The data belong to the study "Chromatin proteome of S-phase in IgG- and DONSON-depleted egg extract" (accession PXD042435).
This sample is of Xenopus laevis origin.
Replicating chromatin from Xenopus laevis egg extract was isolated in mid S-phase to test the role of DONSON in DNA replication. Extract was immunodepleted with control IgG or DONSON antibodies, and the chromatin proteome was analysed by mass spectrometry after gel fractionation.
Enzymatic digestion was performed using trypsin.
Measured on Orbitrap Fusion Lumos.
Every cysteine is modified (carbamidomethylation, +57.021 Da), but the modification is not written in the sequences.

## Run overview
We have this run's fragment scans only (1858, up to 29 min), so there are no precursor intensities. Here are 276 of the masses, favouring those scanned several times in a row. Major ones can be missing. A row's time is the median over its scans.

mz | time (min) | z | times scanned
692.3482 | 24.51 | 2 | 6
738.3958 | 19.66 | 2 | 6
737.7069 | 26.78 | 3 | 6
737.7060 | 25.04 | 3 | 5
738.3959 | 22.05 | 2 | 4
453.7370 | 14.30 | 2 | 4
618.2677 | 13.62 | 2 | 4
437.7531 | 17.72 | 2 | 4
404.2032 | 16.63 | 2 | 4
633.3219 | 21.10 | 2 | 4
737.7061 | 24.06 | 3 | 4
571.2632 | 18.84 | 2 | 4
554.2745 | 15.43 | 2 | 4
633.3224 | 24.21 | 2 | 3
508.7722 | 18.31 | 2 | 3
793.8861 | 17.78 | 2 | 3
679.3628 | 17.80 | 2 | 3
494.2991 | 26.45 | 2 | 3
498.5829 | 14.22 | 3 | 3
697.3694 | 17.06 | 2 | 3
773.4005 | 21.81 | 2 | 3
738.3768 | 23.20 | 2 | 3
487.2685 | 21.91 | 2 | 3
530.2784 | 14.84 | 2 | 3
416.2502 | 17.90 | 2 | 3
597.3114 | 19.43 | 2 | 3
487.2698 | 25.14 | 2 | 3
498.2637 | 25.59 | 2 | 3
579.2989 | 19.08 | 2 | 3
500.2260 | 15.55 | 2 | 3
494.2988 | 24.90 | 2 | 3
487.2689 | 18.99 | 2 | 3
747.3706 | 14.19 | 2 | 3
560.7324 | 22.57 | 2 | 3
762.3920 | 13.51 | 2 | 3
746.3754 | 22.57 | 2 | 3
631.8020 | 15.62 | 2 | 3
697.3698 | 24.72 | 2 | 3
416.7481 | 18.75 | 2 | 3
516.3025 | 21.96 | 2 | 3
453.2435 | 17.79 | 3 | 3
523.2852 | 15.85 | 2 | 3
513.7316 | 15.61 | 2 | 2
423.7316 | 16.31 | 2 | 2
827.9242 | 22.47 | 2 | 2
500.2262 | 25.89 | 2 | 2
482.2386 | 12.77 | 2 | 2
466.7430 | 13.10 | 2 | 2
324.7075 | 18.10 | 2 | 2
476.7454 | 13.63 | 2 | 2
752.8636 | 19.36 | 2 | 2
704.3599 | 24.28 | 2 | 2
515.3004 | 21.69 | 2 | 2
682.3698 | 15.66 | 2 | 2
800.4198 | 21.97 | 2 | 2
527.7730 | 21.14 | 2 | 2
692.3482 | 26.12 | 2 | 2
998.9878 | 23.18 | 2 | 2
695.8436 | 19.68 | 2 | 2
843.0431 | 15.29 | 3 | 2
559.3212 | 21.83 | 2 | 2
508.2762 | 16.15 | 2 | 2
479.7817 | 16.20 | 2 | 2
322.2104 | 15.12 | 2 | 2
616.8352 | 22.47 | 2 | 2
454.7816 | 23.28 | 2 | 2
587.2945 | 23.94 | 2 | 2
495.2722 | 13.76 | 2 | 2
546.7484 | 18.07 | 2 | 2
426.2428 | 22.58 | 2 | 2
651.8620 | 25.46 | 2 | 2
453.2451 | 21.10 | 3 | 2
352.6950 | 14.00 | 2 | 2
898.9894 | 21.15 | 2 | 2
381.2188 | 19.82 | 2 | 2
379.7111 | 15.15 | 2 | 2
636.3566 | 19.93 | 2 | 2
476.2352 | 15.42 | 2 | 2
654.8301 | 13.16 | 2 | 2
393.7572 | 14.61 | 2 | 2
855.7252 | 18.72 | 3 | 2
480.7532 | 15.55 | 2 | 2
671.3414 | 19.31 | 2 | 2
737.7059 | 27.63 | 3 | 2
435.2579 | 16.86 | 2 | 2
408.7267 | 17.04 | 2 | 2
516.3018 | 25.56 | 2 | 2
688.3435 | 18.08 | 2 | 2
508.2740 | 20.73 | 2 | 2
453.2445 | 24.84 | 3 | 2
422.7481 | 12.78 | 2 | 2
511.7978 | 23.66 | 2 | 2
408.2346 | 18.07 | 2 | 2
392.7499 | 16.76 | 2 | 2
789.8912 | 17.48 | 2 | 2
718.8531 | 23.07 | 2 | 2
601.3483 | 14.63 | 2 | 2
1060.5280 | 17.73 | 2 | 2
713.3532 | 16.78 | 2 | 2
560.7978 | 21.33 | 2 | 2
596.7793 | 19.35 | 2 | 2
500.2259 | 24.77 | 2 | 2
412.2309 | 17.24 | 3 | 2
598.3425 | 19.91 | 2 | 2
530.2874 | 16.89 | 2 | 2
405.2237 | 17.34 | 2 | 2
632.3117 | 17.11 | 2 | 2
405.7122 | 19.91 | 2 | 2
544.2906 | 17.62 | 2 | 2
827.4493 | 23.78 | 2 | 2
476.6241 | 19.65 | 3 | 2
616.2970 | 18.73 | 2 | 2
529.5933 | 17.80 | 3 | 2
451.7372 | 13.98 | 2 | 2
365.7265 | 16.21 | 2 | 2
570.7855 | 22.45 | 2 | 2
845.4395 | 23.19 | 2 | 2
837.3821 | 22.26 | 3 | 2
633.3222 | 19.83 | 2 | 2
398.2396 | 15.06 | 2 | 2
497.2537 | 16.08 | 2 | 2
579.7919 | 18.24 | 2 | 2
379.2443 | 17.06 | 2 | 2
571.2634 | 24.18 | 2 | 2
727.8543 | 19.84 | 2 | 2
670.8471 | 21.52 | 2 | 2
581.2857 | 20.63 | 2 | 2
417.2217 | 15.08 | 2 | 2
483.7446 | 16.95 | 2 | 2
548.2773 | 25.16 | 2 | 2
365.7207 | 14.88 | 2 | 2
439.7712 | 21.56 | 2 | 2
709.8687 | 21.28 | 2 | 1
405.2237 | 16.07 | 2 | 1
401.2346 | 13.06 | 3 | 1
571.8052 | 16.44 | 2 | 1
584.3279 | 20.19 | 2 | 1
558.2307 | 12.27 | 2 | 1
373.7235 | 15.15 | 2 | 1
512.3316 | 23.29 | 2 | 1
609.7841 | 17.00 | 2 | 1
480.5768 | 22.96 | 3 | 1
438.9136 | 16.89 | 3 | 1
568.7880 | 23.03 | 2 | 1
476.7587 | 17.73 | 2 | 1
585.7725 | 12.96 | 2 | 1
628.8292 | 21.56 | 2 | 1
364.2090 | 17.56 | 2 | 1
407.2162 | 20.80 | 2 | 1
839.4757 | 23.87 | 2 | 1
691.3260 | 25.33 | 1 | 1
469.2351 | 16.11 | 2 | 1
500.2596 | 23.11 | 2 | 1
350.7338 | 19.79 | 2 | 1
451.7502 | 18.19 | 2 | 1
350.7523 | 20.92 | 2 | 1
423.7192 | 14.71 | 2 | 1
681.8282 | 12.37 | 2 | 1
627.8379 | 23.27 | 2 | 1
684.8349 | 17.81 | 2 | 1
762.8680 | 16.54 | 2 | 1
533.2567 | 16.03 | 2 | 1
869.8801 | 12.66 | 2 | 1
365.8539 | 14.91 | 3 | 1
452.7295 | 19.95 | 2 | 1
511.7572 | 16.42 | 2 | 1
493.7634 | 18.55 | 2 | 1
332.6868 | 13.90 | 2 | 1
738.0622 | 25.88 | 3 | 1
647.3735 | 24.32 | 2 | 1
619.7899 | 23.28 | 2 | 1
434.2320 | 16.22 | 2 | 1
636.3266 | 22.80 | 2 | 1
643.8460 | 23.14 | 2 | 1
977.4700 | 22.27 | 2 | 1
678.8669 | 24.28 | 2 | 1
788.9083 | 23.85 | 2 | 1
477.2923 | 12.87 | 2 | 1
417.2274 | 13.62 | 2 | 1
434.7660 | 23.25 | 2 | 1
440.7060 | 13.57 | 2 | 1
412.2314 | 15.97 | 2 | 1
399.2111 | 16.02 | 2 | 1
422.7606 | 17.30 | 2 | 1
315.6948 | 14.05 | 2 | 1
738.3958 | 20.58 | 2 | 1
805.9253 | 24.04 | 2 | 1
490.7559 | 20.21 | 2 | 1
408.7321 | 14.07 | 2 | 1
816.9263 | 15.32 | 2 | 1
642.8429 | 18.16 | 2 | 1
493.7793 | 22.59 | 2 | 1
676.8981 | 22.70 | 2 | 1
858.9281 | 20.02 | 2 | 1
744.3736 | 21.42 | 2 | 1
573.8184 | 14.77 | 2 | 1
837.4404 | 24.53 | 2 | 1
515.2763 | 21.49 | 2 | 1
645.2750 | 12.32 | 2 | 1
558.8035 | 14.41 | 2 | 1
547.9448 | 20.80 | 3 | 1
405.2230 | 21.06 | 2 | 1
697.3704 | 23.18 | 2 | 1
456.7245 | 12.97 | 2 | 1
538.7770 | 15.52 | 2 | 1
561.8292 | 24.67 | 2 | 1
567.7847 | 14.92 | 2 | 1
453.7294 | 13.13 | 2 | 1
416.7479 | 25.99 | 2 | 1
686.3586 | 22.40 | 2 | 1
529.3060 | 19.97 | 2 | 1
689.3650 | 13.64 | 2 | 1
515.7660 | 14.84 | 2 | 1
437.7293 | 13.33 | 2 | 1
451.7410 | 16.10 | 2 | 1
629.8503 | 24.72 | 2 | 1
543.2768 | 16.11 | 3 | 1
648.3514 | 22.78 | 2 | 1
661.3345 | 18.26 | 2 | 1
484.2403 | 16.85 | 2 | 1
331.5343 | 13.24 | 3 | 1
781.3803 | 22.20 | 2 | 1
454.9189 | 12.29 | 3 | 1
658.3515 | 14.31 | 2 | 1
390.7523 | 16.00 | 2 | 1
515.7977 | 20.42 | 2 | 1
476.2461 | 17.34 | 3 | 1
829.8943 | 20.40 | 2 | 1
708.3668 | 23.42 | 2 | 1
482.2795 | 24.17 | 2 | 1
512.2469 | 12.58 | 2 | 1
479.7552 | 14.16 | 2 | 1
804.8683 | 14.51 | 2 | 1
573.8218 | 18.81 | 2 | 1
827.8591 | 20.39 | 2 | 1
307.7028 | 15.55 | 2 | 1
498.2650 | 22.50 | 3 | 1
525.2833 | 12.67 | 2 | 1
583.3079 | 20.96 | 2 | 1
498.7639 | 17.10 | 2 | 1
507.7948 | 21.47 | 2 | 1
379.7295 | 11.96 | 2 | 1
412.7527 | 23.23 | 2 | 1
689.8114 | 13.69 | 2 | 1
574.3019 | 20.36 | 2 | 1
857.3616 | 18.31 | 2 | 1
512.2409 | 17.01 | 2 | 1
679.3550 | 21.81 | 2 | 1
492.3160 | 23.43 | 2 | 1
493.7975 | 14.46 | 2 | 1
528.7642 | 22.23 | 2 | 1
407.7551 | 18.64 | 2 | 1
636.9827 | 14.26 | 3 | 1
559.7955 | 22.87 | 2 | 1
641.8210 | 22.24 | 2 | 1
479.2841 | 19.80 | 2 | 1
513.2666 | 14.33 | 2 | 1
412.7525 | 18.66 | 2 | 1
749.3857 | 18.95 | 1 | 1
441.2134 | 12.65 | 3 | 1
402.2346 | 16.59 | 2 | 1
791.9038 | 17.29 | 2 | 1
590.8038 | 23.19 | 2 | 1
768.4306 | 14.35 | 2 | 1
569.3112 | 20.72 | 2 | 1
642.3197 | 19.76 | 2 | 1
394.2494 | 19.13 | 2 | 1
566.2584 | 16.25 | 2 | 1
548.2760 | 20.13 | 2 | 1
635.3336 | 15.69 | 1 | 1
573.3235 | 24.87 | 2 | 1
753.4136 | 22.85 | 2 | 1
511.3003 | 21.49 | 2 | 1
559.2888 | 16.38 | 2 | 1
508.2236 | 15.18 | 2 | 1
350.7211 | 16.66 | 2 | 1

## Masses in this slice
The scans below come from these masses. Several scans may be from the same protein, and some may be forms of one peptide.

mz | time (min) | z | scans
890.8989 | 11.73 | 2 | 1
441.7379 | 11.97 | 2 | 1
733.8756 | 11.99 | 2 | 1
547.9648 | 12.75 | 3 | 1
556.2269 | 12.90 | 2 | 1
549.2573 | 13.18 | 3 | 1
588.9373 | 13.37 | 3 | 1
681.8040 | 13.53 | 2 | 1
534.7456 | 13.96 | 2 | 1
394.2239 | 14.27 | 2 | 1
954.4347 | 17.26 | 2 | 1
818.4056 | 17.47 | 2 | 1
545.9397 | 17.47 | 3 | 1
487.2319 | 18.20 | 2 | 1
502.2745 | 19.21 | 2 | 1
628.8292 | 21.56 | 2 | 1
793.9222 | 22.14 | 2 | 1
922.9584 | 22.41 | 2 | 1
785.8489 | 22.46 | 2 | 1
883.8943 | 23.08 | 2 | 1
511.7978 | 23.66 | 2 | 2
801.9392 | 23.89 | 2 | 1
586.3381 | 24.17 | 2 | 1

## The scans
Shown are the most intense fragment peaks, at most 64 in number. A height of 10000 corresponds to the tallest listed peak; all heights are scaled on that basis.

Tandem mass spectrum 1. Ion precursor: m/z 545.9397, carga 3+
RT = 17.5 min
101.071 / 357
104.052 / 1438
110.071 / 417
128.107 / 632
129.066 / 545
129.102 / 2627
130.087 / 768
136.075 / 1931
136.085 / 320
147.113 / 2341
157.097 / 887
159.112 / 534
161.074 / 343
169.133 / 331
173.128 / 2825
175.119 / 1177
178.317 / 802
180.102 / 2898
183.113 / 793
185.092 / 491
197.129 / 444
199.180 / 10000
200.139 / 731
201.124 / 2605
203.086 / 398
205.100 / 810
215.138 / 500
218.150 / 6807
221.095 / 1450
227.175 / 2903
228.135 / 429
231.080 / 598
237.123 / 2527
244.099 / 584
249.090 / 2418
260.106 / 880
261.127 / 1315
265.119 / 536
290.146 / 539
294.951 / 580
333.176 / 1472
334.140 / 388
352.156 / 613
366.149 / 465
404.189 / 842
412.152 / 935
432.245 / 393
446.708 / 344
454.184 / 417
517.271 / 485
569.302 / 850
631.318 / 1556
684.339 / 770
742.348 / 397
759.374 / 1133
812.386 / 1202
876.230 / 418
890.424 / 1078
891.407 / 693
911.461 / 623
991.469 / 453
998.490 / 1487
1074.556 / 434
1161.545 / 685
Suggested sequence: ILM(ox)TYSVQDHVDAK [99%]
Peaks accounted for:
y1: 147.11
y2: 218.15
y3: 333.18
y4: 432.25
y5: 569.30
y7: 812.39
y8: 911.46
y9: 998.49
y10: 1161.55
b2: 227.18
y1-H2O: 129.10
y1-NH3: 130.09
y2-H2O: 200.14
y2-NH3: 201.12
a2: 199.18
internal M(ox)T-CO: 221.10
internal VQ: 228.14
internal M(ox)T-H2O: 231.08
internal TY-CO: 237.12
internal M(ox)T: 249.09
internal LM(ox): 261.13
internal TY: 265.12
internal M(ox)TY: 412.15
Imm-Q: 101.07
Imm-M: 104.05
Imm-H: 110.07
Imm-Y: 136.08

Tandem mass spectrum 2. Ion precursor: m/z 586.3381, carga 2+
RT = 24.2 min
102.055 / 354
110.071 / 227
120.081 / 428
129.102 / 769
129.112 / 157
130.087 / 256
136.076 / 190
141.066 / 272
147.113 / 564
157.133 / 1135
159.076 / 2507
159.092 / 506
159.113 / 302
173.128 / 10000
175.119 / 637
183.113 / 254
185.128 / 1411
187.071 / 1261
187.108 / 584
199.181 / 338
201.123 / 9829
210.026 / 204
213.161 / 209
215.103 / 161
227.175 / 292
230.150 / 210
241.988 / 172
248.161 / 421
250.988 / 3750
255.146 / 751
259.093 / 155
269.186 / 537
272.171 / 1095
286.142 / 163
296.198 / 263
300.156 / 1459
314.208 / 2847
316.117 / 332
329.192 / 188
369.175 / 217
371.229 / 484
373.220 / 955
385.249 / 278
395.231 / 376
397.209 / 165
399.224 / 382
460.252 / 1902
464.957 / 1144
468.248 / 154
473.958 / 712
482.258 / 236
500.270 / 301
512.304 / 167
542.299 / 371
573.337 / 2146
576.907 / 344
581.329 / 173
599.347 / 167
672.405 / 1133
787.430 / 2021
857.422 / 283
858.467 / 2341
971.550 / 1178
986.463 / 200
Suggested sequence: SLLADVLSTPR [99%]
Peaks accounted for:
y1: 175.12
y2: 272.17
y3: 373.22
y4: 460.25
y5: 573.34
y6: 672.41
y7: 787.43
y8: 858.47
y9: 971.55
b2: 201.12
b3: 314.21
b4: 385.25
b5: 500.27
b6: 599.35
y2-NH3: 255.15
b2-H2O: 183.11
b3-H2O: 296.20
b5-H2O: 482.26
b6-H2O: 581.33
a2: 173.13
internal LA-CO: 157.13
internal AD-CO: 159.08
internal LA: 185.13
internal AD: 187.07
internal DV-CO: 187.11
internal LL-CO: 199.18
internal VL: 213.16
internal DV: 215.10
internal LL: 227.18
internal ADV: 286.14
internal LAD: 300.16
internal LADV: 399.22
Imm-R: 129.11

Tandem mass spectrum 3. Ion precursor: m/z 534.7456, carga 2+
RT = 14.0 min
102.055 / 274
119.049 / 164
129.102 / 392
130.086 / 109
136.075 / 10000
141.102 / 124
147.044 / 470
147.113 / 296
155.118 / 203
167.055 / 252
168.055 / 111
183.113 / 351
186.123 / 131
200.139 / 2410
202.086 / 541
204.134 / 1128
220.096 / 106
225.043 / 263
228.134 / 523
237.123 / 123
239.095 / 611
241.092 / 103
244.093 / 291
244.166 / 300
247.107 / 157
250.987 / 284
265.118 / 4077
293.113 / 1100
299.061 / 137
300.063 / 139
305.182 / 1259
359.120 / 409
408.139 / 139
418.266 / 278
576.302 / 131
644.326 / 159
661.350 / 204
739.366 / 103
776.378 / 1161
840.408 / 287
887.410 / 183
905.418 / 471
Suggested sequence: YEDQDLTGK [99%]
Peaks accounted for:
y1: 147.11
y2: 204.13
y3: 305.18
y4: 418.27
y6: 661.35
y7: 776.38
y8: 905.42
b2: 293.11
b3: 408.14
y1-H2O: 129.10
y1-NH3: 130.09
y2-H2O: 186.12
y6-NH3: 644.33
y8-H2O: 887.41
a2: 265.12
internal DQ: 244.09
internal DQD: 359.12
Imm-E: 102.06
Imm-Y: 136.08

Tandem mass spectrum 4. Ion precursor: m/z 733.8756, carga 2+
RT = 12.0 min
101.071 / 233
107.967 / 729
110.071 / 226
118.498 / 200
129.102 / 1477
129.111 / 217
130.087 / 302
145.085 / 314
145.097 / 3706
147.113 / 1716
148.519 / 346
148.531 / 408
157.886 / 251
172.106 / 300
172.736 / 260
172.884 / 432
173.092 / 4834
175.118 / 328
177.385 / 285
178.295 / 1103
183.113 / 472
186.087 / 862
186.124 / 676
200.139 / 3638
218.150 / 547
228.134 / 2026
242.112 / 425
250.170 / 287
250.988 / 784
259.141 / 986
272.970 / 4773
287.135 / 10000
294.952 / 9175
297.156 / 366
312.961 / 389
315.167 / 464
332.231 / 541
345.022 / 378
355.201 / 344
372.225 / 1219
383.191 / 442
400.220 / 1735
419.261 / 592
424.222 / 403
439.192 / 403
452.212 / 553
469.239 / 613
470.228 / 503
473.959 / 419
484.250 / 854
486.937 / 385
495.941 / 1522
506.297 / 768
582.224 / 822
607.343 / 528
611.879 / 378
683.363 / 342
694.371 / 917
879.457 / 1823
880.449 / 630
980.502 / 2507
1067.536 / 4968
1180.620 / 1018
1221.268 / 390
Suggested sequence: TANLSTGQSTSSGKK [99%]
Peaks accounted for:
y1: 147.11
y3: 332.23
y4: 419.26
y5: 506.30
y6: 607.34
y7: 694.37
y9: 879.46
y10: 980.50
y11: 1067.54
y12: 1180.62
y14++: 683.36
b2: 173.09
b3: 287.14
b4: 400.22
y1-H2O: 129.10
y1-NH3: 130.09
b4-NH3: 383.19
b5-H2O: 469.24
b5-NH3: 470.23
a2: 145.10
a3: 259.14
a4: 372.23
internal AN: 186.09
internal GK: 186.12
internal NL-CO: 200.14
internal NL: 228.13
internal NLS-H2O: 297.16
internal NLS: 315.17
Imm-Q: 101.07

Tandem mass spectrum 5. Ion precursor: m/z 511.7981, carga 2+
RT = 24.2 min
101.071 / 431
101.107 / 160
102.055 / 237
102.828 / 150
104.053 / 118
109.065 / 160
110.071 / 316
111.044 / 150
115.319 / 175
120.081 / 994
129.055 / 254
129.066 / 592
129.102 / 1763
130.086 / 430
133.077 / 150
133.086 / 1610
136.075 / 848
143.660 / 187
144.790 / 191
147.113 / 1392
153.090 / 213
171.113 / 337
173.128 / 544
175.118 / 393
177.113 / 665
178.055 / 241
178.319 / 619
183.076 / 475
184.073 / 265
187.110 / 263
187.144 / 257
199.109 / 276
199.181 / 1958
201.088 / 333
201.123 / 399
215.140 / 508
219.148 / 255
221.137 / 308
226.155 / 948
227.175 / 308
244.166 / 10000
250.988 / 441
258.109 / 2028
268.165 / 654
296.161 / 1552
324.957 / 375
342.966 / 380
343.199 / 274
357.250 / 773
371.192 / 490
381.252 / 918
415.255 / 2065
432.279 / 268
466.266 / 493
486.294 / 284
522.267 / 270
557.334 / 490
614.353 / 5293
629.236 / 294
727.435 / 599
Suggested sequence: (pyro)-QALIGAELPK [99%]
Peaks accounted for:
y1: 147.11
y2: 244.17
y3: 357.25
y4: 486.29
y5: 557.33
y6: 614.35
y7: 727.44
b2: 183.08
b3: 296.16
b5: 466.27
y1-H2O: 129.10
y1-NH3: 130.09
y2-H2O: 226.16
a3: 268.17
internal GA: 129.07
internal IG: 171.11
internal LI-CO: 199.18
internal AE: 201.09
internal LI: 227.18
internal GAE: 258.11
internal IGAE: 371.19
Imm-Q: 101.07
Imm-K: 101.11
Imm-E: 102.06

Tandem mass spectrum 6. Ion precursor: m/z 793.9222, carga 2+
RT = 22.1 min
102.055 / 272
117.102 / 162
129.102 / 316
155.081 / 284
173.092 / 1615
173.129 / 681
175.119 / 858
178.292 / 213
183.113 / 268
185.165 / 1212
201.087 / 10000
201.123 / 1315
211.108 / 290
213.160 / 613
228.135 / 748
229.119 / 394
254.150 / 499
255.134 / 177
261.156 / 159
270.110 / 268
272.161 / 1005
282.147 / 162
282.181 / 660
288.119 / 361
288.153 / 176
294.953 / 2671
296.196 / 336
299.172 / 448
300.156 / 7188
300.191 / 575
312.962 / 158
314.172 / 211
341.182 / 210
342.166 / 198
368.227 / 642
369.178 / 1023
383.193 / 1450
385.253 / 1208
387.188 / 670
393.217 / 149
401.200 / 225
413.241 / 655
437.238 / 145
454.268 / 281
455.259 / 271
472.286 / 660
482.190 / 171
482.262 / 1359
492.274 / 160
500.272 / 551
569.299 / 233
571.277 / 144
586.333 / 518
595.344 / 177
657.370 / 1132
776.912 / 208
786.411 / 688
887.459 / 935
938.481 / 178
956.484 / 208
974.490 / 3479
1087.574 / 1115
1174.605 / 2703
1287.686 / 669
Suggested sequence: AEVISISTEANSPIR [99%]
Peaks accounted for:
y1: 175.12
y3: 385.25
y4: 472.29
y5: 586.33
y6: 657.37
y7: 786.41
y8: 887.46
y9: 974.49
y10: 1087.57
y11: 1174.61
y12: 1287.69
b2: 201.09
b3: 300.16
b4: 413.24
b5: 500.27
y3-NH3: 368.23
y4-NH3: 455.26
y5-NH3: 569.30
y9-H2O: 956.48
b3-H2O: 282.15
b5-H2O: 482.26
b6-H2O: 595.34
a2: 173.09
a3: 272.16
internal IS-CO: 173.13
internal IS-H2O: 183.11
internal VI-CO: 185.17
internal IS: 201.12
internal EV-H2O: 211.11
internal VI: 213.16
internal EV: 229.12
internal VIS-H2O: 282.18
internal SIS: 288.15
internal VIS: 300.19
Imm-E: 102.06

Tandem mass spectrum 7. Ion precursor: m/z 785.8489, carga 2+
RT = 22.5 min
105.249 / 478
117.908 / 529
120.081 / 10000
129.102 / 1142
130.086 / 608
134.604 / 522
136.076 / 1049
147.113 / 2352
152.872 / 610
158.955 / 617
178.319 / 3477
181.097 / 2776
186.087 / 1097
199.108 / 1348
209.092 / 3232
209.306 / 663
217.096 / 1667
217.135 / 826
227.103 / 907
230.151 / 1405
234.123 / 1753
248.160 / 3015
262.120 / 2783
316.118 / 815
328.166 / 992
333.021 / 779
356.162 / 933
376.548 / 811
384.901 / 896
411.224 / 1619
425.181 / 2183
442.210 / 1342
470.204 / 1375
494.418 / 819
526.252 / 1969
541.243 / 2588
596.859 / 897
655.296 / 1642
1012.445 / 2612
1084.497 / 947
Suggested sequence: EPFNADEIEDYTK [99%]
Peaks accounted for:
y1: 147.11
y2: 248.16
y3: 411.22
y4: 526.25
y5: 655.30
y8: 1012.45
b2: 227.10
y1-H2O: 129.10
y1-NH3: 130.09
y2-H2O: 230.15
b2-H2O: 209.09
b3-H2O: 356.16
b4-H2O: 470.20
b5-H2O: 541.24
a2: 199.11
internal NA: 186.09
internal FN-CO: 234.12
internal FN: 262.12
Imm-F: 120.08
Imm-Y: 136.08

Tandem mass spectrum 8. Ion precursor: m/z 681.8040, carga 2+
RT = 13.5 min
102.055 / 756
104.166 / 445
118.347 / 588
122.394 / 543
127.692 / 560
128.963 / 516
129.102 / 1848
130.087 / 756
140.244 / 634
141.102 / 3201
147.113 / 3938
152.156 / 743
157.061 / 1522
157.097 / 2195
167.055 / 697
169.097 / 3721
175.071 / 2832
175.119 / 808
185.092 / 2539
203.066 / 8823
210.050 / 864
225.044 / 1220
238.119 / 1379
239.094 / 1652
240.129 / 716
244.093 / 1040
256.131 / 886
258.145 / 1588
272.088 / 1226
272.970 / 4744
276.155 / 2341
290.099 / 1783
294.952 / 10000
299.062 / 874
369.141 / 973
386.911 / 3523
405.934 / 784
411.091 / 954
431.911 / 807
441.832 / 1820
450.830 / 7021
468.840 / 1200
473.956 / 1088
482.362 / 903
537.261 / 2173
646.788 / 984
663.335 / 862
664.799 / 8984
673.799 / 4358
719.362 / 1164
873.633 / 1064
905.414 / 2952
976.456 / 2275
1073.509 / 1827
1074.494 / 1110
Suggested sequence: SDSPAGENESIEK [99%]
Peaks accounted for:
y1: 147.11
y2: 276.16
y6: 719.36
y8: 905.41
y9: 976.46
y10: 1073.51
y10++: 537.26
b2: 203.07
b3: 290.10
y1-H2O: 129.10
y1-NH3: 130.09
y2-H2O: 258.15
b3-H2O: 272.09
b4-H2O: 369.14
a2: 175.07
internal SPA-H2O: 238.12
internal SPA: 256.13
Imm-E: 102.06

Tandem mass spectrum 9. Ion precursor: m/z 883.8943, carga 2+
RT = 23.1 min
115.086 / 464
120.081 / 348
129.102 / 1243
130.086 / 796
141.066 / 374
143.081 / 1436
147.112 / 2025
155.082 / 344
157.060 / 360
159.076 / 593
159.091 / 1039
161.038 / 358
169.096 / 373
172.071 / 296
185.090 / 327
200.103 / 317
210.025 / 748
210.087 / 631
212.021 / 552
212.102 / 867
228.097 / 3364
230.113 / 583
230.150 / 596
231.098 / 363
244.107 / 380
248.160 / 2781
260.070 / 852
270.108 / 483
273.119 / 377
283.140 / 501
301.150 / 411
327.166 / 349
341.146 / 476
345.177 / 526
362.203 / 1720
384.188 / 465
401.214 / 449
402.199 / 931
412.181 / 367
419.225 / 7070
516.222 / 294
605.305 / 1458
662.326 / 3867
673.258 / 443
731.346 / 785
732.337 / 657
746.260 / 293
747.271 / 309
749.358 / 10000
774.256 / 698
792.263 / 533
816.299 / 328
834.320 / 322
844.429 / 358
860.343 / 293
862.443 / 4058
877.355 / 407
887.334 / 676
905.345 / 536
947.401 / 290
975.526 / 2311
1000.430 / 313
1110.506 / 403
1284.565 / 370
Suggested sequence: not identified

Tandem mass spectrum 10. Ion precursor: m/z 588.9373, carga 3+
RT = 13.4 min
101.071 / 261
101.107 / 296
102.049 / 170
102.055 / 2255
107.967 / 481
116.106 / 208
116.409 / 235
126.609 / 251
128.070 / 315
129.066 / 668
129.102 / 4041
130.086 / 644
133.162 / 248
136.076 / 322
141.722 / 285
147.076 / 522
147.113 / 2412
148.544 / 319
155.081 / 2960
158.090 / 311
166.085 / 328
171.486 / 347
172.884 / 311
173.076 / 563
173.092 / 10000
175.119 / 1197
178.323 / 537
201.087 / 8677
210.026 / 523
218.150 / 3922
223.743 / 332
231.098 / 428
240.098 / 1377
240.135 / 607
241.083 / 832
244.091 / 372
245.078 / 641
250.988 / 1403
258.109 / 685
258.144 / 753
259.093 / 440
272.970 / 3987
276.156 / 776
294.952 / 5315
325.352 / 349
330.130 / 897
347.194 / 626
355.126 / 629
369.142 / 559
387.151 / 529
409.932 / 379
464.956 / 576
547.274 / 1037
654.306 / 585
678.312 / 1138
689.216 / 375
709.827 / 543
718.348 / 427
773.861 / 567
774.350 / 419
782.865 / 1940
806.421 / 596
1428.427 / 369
Suggested sequence: AEEQDEEKKMAEEAK [99%]
Peaks accounted for:
y1: 147.11
y2: 218.15
y3: 347.19
y5: 547.27
y6: 678.31
y7: 806.42
y11++: 654.31
y12++: 718.35
y13++: 782.87
b2: 201.09
b3: 330.13
y1-H2O: 129.10
y1-NH3: 130.09
y12-NH3++: 709.83
y13-H2O++: 773.86
y13-NH3++: 774.35
a2: 173.09
internal EE-CO: 231.10
internal EQ-H2O: 240.10
internal EK-H2O: 240.14
internal EE-H2O: 241.08
internal QD: 244.09
internal DE: 245.08
internal EQ: 258.11
internal EK: 258.14
internal EE: 259.09
internal EEQ-H2O: 369.14
internal EEQ: 387.15
Imm-Q: 101.07
Imm-K: 101.11
Imm-E: 102.06

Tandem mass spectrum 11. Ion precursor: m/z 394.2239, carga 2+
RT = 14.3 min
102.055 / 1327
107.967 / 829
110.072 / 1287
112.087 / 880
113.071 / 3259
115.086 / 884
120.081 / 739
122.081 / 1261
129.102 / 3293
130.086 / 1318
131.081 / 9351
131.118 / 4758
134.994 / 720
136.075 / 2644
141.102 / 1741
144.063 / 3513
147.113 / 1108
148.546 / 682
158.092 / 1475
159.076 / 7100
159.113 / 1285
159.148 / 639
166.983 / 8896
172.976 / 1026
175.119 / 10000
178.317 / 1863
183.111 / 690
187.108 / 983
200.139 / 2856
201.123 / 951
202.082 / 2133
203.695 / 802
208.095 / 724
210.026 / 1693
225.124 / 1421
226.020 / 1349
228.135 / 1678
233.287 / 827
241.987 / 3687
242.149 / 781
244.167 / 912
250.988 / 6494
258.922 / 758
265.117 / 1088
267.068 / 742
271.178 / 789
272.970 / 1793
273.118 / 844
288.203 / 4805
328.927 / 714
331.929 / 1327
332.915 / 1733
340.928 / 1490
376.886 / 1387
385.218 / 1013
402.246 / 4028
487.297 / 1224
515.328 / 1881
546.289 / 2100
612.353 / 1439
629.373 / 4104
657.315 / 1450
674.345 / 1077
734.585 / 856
Suggested sequence: ASNINLR [98%]
Peaks accounted for:
y1: 175.12
y2: 288.20
y3: 402.25
y4: 515.33
y5: 629.37
b2: 159.08
b3: 273.12
y1-NH3: 158.09
y2-NH3: 271.18
a2: 131.08
parent-H2O++: 385.22
Imm-R-NH3: 112.09

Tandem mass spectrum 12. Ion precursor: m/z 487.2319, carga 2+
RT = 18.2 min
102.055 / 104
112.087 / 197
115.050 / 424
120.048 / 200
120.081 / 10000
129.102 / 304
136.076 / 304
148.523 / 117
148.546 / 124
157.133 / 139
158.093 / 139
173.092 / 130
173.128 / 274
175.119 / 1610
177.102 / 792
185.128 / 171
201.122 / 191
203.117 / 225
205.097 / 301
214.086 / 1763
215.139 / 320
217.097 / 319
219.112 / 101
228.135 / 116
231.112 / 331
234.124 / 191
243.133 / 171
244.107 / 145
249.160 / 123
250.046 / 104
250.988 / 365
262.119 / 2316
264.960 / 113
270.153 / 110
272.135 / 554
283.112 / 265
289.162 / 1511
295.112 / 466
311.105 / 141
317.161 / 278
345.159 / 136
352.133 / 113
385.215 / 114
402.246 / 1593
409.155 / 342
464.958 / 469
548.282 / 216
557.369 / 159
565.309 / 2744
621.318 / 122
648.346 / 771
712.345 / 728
Suggested sequence: GGFM(ox)YLNR [99%]
Peaks accounted for:
y1: 175.12
y2: 289.16
y3: 402.25
y4: 565.31
y5: 712.35
b2: 115.05
b3: 262.12
b4: 409.16
y1-NH3: 158.09
y2-NH3: 272.14
y3-NH3: 385.22
y4-NH3: 548.28
y5-CH4SO: 648.35
b3-H2O: 244.11
b4-CH4SO: 345.16
a3: 234.12
internal GF-CO: 177.10
internal GF: 205.10
internal LN: 228.14
internal M(ox)Y-CO: 283.11
internal FM(ox): 295.11
internal M(ox)Y: 311.11
internal GFM(ox): 352.13
Imm-R-NH3: 112.09
Imm-F: 120.08
Imm-Y: 136.08

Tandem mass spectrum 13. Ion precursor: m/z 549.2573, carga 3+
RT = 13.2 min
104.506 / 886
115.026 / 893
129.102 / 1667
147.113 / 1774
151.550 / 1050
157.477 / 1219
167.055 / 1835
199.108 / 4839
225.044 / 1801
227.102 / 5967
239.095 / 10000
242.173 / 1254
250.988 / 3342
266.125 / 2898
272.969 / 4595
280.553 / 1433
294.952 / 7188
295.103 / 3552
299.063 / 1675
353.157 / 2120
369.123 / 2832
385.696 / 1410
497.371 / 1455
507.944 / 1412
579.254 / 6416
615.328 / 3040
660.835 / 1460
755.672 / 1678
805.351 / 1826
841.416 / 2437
Suggested sequence: HQSPEPEPETANPGR [90%]
Peaks accounted for:
y6: 615.33
y8: 841.42
b2: 266.13
b3: 353.16
b5: 579.25
b7: 805.35

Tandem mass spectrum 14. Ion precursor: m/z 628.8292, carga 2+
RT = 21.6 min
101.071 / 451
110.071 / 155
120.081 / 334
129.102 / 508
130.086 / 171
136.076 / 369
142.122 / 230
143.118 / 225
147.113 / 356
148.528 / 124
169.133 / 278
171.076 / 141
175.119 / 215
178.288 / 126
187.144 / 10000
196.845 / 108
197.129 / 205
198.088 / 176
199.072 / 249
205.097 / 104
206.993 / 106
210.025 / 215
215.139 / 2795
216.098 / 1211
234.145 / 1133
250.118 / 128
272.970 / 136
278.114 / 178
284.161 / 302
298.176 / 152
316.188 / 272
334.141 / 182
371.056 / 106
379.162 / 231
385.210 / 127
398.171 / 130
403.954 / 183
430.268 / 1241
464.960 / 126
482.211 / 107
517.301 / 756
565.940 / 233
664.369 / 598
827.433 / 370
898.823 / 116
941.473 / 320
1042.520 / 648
Suggested sequence: TITNYFSPVSK [99%]
Peaks accounted for:
y1: 147.11
y2: 234.15
y4: 430.27
y5: 517.30
y6: 664.37
y7: 827.43
y8: 941.47
y9: 1042.52
b2: 215.14
b3: 316.19
y1-H2O: 129.10
y1-NH3: 130.09
b2-H2O: 197.13
b3-H2O: 298.18
a2: 187.14
internal TN-H2O: 198.09
internal TN: 216.10
internal NY-CO: 250.12
internal NY: 278.11
internal SPV: 284.16
internal TNY: 379.16
internal YFS: 398.17
Imm-F: 120.08
Imm-Y: 136.08

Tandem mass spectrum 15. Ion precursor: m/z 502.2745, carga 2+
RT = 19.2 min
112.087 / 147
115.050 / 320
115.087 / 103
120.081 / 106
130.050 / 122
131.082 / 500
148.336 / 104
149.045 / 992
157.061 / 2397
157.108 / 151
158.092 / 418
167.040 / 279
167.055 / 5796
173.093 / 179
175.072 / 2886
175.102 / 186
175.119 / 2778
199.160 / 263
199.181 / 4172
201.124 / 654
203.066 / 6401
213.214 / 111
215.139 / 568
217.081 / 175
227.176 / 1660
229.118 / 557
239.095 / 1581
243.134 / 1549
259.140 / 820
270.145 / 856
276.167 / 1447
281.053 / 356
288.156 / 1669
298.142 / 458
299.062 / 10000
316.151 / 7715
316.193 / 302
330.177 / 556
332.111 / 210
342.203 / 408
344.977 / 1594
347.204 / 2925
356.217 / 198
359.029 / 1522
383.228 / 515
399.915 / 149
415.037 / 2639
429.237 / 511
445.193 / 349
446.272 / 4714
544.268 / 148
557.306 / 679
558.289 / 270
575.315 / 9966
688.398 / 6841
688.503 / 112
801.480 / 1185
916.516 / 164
Suggested sequence: SDIIEVATR [75%]; alternatively SDLIEVATR [20%]
The I/L forms fit the peaks equally well.
Peaks accounted for (top candidate):
y1: 175.12
y2: 276.17
y3: 347.20
y4: 446.27
y5: 575.32
y6: 688.40
y7: 801.48
y8: 916.52
b2: 203.07
b3: 316.15
b4: 429.24
y1-H2O: 157.11
y1-NH3: 158.09
y2-NH3: 259.14
y3-NH3: 330.18
y5-H2O: 557.31
y5-NH3: 558.29
b3-H2O: 298.14
a2: 175.07
internal AT: 173.09
internal II-CO: 199.18
internal DI-CO: 201.12
internal IE-CO: 215.14
internal II: 227.18
internal DI: 229.12
internal IE: 243.13
internal DII: 342.20
internal IIE: 356.22
Imm-R-NH3: 112.09

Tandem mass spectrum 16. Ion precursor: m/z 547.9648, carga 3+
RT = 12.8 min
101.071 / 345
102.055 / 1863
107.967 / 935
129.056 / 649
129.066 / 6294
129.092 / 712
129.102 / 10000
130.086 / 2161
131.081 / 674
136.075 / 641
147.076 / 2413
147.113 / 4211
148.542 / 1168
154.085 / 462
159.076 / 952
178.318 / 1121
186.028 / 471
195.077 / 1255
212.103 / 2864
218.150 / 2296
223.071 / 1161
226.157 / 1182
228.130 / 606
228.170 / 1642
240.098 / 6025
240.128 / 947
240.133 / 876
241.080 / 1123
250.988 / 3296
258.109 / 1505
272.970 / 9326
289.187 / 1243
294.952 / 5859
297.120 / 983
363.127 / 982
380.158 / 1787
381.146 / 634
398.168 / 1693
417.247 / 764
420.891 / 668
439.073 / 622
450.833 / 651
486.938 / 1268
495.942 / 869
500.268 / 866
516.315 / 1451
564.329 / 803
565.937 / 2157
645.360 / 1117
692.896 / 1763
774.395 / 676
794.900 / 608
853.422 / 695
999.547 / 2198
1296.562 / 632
Suggested sequence: EQGTVKPKEEVQAAK [99%]
Peaks accounted for:
y1: 147.11
y2: 218.15
y3: 289.19
y4: 417.25
y5: 516.32
y6: 645.36
y7: 774.40
y9: 999.55
y9++: 500.27
y10++: 564.33
y13++: 692.90
b2: 258.11
y1-H2O: 129.10
y1-NH3: 130.09
b2-H2O: 240.10
b2-NH3: 241.08
b3-H2O: 297.12
b4-H2O: 398.17
a1: 102.06
Imm-Q: 101.07

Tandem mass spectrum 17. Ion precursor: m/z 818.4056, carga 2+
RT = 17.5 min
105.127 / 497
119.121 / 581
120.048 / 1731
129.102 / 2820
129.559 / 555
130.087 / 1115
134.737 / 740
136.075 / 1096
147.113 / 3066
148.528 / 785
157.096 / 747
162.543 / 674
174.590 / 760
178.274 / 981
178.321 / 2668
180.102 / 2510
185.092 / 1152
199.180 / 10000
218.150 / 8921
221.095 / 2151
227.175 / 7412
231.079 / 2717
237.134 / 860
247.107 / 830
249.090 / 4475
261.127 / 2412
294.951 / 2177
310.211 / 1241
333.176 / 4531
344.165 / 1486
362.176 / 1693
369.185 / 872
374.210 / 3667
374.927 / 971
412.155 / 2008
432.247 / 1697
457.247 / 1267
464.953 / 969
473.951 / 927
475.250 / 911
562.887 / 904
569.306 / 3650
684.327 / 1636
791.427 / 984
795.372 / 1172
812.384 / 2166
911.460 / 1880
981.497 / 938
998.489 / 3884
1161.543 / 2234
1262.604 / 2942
Same neutral mass as scan 1, at another charge and at about the same time. The peaks in common include that scan's y2, y3, y4, y5, y7, y8, y9 and y10.
Suggested sequence: ILM(ox)TYSVQDHVDAK [99%]
Peaks accounted for:
y1: 147.11
y2: 218.15
y3: 333.18
y4: 432.25
y5: 569.31
y6: 684.33
y7: 812.38
y8: 911.46
y9: 998.49
y10: 1161.54
y11: 1262.60
b2: 227.18
b3: 374.21
b4: 475.25
y1-H2O: 129.10
y1-NH3: 130.09
y7-NH3: 795.37
b3-CH4SO: 310.21
b4-H2O: 457.25
a2: 199.18
internal M(ox)T-CO: 221.10
internal M(ox)T-H2O: 231.08
internal HV: 237.13
internal M(ox)T: 249.09
internal LM(ox): 261.13
internal LM(ox)T-H2O: 344.17
internal LM(ox)T: 362.18
internal M(ox)TY: 412.16
Imm-Y: 136.08

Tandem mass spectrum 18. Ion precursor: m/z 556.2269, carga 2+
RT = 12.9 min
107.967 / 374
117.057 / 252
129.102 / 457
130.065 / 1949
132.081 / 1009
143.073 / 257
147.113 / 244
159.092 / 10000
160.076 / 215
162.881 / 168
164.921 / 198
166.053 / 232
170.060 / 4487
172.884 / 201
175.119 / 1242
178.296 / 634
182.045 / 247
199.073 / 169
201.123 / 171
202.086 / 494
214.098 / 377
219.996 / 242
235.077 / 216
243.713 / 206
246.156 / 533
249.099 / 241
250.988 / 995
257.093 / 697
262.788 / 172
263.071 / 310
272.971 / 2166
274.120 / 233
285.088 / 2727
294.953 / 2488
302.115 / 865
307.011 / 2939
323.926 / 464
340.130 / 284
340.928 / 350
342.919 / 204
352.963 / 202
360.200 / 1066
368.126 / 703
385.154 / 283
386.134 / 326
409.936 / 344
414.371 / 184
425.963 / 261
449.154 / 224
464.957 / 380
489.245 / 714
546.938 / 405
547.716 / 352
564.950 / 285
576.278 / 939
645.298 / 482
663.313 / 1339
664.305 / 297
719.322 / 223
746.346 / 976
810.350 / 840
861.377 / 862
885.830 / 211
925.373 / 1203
Suggested sequence: WDM(ox)SSENAR [99%]
Peaks accounted for:
y1: 175.12
y2: 246.16
y3: 360.20
y4: 489.25
y5: 576.28
y6: 663.31
y7: 810.35
y8: 925.37
b2: 302.12
b3: 449.15
y6-H2O: 645.30
y7-CH4SO: 746.35
y8-CH4SO: 861.38
b3-CH4SO: 385.15
a2: 274.12
parent-NH3++: 547.72
Imm-W: 159.09

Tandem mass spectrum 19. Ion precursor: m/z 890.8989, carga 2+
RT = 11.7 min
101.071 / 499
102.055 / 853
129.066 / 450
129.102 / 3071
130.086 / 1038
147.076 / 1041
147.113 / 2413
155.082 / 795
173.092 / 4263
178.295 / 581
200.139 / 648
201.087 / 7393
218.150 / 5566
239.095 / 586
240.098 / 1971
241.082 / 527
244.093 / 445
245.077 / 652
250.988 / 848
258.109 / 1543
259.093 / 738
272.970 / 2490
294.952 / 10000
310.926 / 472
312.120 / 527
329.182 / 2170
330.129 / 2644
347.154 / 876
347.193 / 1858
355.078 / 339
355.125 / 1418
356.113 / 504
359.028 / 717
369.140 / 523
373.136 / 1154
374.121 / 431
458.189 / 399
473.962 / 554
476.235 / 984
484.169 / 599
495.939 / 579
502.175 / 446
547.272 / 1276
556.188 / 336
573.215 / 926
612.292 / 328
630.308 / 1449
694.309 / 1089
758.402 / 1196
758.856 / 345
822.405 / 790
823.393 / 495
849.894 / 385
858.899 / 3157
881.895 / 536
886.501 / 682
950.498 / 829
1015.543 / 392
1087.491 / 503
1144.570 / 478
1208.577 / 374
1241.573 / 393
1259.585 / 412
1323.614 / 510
Against scan 10, this peptide measures about 15.99 Da heavier. Recurring here: that scan's b2, b3, y1, y2, y3 and y5. Shifted by that mass: that scan's y6 to 694.31, y7 to 822.41.
Suggested sequence: AEEQDEEKKM(ox)AEEAK [99%]
Peaks accounted for:
y1: 147.11
y2: 218.15
y3: 347.19
y4: 476.24
y5: 547.27
y6: 694.31
y7: 822.41
y8: 950.50
y10: 1208.58
y11: 1323.61
b2: 201.09
b3: 330.13
b4: 458.19
b5: 573.22
b9: 1087.49
y1-H2O: 129.10
y1-NH3: 130.09
y2-H2O: 200.14
y3-H2O: 329.18
y6-CH4SO: 630.31
y7-CH4SO: 758.40
y8-CH4SO: 886.50
y9-CH4SO: 1015.54
b3-H2O: 312.12
b5-NH3: 556.19
b11-CH4SO: 1241.57
a2: 173.09
parent-CH4SO++: 858.90
parent-H2O++: 881.90
internal EQ-H2O: 240.10
internal EE-H2O: 241.08
internal QD: 244.09
internal DE: 245.08
internal EQ: 258.11
internal EE: 259.09
internal EQD-H2O: 355.13
internal EQD: 373.14
internal DEE: 374.12
internal EEQD: 502.18
Imm-Q: 101.07
Imm-E: 102.06

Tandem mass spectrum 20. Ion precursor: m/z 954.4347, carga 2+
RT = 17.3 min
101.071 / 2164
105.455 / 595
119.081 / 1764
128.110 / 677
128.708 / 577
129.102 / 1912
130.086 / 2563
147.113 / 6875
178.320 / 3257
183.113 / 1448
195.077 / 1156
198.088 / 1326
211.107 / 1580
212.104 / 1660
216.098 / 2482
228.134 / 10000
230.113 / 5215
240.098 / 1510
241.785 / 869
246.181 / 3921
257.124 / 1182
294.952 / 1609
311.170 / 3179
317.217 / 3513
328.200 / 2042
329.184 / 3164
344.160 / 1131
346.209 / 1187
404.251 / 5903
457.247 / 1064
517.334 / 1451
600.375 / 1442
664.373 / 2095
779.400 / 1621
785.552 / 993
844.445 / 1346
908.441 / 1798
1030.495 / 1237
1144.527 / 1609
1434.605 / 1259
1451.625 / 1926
Suggested sequence: INTQQDNDAEDM(ox)ISAVK [99%]
Peaks accounted for:
y1: 147.11
y2: 246.18
y3: 317.22
y4: 404.25
y5: 517.33
y6: 664.37
y7: 779.40
y8: 908.44
y13: 1451.63
b2: 228.13
b3: 329.18
b4: 457.25
y1-H2O: 129.10
y1-NH3: 130.09
y6-CH4SO: 600.38
y8-CH4SO: 844.45
y13-NH3: 1434.61
b2-NH3: 211.11
b3-H2O: 311.17
internal NT-H2O: 198.09
internal TQ-H2O: 212.10
internal NT: 216.10
internal TQ: 230.11
internal QQ: 257.12
Imm-Q: 101.07

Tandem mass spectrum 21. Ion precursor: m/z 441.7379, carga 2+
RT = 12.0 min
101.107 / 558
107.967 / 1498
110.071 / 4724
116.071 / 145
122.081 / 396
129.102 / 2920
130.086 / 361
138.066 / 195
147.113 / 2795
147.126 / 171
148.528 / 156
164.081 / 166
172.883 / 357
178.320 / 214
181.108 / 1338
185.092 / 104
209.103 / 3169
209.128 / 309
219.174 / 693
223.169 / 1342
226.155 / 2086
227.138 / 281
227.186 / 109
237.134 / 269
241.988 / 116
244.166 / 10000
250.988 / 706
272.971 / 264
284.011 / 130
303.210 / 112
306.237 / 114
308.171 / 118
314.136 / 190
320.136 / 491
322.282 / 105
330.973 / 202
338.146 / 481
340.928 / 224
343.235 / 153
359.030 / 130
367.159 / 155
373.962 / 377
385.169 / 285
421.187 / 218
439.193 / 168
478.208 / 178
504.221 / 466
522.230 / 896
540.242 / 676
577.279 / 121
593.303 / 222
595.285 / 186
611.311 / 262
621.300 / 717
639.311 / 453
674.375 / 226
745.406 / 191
Suggested sequence: HAETTVPK [99%]
Peaks accounted for:
y1: 147.11
y2: 244.17
y3: 343.24
y6: 674.38
y7: 745.41
b2: 209.10
b3: 338.15
b4: 439.19
b5: 540.24
b6: 639.31
y1-H2O: 129.10
y1-NH3: 130.09
y2-H2O: 226.16
y2-NH3: 227.14
b3-H2O: 320.14
b4-H2O: 421.19
b5-H2O: 522.23
b6-H2O: 621.30
a2: 181.11
a6: 611.31
Imm-K: 101.11
Imm-H: 110.07

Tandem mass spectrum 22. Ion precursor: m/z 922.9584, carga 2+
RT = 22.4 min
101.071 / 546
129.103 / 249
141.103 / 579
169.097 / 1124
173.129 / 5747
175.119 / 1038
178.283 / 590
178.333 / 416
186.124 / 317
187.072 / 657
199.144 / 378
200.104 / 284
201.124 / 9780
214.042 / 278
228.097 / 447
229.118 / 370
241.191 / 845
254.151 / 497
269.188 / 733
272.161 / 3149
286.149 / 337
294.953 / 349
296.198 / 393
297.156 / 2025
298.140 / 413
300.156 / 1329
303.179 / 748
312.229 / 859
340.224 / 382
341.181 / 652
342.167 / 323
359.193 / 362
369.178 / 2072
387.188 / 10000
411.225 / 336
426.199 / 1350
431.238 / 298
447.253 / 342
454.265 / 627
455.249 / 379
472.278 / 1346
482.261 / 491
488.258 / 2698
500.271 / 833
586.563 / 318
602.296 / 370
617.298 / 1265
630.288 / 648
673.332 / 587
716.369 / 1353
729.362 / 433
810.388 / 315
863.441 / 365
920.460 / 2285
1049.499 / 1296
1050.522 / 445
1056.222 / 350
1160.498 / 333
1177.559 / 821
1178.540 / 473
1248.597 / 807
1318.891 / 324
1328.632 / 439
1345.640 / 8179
Suggested sequence: SLADIPAQEGFVEGQQR [99%]
Peaks accounted for:
y1: 175.12
y2: 303.18
y3: 431.24
y4: 488.26
y5: 617.30
y6: 716.37
y7: 863.44
y8: 920.46
y9: 1049.50
y10: 1177.56
y11: 1248.60
y12: 1345.64
y12++: 673.33
b2: 201.12
b3: 272.16
b4: 387.19
b5: 500.27
y2-NH3: 286.15
y12-NH3: 1328.63
b3-H2O: 254.15
b4-H2O: 369.18
b5-H2O: 482.26
a2: 173.13
a4: 359.19
a5: 472.28
internal PA-CO: 141.10
internal PA: 169.10
internal AD: 187.07
internal AQ: 200.10
internal DI: 229.12
internal PAQ: 297.16
internal LAD: 300.16
internal PAQE: 426.20
internal PAQEGF: 630.29
Imm-Q: 101.07

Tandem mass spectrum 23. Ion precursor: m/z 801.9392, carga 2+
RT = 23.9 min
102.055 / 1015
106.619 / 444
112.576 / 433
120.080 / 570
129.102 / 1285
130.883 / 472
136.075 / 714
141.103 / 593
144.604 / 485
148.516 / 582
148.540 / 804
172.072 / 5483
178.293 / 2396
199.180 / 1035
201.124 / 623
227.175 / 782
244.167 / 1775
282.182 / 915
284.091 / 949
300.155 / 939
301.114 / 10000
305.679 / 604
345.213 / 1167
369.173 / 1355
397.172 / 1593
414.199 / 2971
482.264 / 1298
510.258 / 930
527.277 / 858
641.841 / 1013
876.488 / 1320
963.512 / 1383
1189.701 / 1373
Suggested sequence: NGEILLSPALSYTPK [99%]
Peaks accounted for:
y2: 244.17
y3: 345.21
y8: 876.49
y9: 963.51
y9++: 482.26
y11: 1189.70
b2: 172.07
b3: 301.11
b4: 414.20
b5: 527.28
y1-H2O: 129.10
b3-NH3: 284.09
b4-NH3: 397.17
b5-NH3: 510.26
internal IL-CO: 199.18
internal LS: 201.12
internal IL: 227.18
internal PAL: 282.18
internal GEI: 300.16
Imm-E: 102.06
Imm-Y: 136.08

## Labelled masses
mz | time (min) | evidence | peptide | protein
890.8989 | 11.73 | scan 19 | AEEQDEEKKM(ox)AEEAK | baz1b
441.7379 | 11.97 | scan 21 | HAETTVPK | baz1b
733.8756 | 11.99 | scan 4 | TANLSTGQSTSSGKK | atad5.L
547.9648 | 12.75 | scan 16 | EQGTVKPKEEVQAAK | baz1b
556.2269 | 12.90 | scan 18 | WDM(ox)SSENAR | baz1b
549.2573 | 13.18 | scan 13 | HQSPEPEPETANPGR | baz1b
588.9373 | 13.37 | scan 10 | AEEQDEEKKMAEEAK | baz1b
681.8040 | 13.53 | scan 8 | SDSPAGENESIEK | baz1b
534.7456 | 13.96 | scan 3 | YEDQDLTGK | baz1b
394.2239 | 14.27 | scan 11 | ASNINLR | atad5.L
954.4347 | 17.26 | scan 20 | INTQQDNDAEDM(ox)ISAVK | baz1b
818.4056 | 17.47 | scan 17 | ILM(ox)TYSVQDHVDAK | baz1b
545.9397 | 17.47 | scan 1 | ILM(ox)TYSVQDHVDAK | baz1b
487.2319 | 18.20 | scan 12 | GGFM(ox)YLNR | baz1b
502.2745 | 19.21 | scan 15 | SDIIEVATR (I or L uncertain) | baz1b
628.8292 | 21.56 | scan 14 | TITNYFSPVSK | atad5.L
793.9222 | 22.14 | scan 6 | AEVISISTEANSPIR | atad5.L
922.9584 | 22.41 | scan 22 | SLADIPAQEGFVEGQQR | atad5.L
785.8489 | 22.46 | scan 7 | EPFNADEIEDYTK | baz1b
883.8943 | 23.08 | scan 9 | unknown | -
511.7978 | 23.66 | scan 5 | (pyro)-QALIGAELPK | atad5.L
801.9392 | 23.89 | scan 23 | NGEILLSPALSYTPK | pbrm1.L
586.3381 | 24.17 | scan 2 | SLLADVLSTPR | atad5.L

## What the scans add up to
- Scans 1, 3, 7, 8, 10, 12, 13, 15, 16, 17, 18, 19, 20 and 21: 12 peptides of Tyrosine-protein kinase BAZ1B (baz1b, A8DZJ1). These scans cover residues 554-562, 620-627, 673-685, 733-746, 777-791, 799-815, 944-951, 1023-1031, 1097-1111, 1145-1153, 1331-1343 and 1421-1435 of its 1441 residues.
- Scans 2, 4, 5, 6, 11, 14 and 22: 7 peptides of ATPase family AAA domain-containing protein 5 isoform X1 (atad5.L, A0A8J1LW67). These scans cover residues 32-42, 427-443, 505-511, 557-571, 587-597, 695-709 and 1362-1371 of its 1745 residues.